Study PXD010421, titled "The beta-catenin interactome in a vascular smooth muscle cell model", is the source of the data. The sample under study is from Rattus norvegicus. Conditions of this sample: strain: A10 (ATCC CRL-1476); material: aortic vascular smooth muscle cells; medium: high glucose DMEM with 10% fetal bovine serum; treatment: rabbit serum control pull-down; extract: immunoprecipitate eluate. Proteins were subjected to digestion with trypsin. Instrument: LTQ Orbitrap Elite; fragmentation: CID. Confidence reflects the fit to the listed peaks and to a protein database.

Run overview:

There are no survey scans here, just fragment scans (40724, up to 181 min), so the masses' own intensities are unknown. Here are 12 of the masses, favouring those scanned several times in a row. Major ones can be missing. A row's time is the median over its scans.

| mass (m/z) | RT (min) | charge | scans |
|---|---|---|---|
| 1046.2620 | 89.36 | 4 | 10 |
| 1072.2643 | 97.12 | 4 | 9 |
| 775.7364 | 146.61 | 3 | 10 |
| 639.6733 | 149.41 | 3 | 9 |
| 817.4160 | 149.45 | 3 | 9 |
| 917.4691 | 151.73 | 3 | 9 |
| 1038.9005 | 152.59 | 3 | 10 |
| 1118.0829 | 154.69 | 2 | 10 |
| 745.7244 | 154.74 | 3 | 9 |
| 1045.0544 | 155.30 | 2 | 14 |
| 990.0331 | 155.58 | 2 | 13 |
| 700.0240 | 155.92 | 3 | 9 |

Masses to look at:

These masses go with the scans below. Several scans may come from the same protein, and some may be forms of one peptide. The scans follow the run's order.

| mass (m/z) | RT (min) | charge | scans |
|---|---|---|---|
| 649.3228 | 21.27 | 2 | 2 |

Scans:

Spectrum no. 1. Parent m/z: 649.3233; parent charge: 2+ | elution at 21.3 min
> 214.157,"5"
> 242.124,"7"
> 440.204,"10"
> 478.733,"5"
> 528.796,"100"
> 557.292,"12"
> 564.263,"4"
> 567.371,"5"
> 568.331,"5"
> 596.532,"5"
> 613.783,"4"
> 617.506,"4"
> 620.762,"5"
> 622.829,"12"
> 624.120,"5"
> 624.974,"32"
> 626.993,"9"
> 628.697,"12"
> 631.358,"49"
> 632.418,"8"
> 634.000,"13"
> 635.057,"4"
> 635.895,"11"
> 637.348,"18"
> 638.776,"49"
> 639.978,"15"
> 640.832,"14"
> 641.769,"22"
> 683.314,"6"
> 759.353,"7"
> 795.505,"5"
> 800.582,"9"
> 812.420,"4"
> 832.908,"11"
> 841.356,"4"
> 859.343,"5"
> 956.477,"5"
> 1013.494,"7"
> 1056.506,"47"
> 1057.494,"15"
Fragment annotation: a2 (214.157), y11 2+ (564.263), p-NH3 2+ (640.832), y7 (759.353), y10 (1056.506), y10 iso1 (1057.494)
Interpretation: [+57.0215]-IAPAEGPDVSER, 35%

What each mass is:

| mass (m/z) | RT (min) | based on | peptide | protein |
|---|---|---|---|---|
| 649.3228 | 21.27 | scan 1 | [+57.0215]-IAPAEGPDVSER (only a guess) | Igf2bp2, if the peptide is right |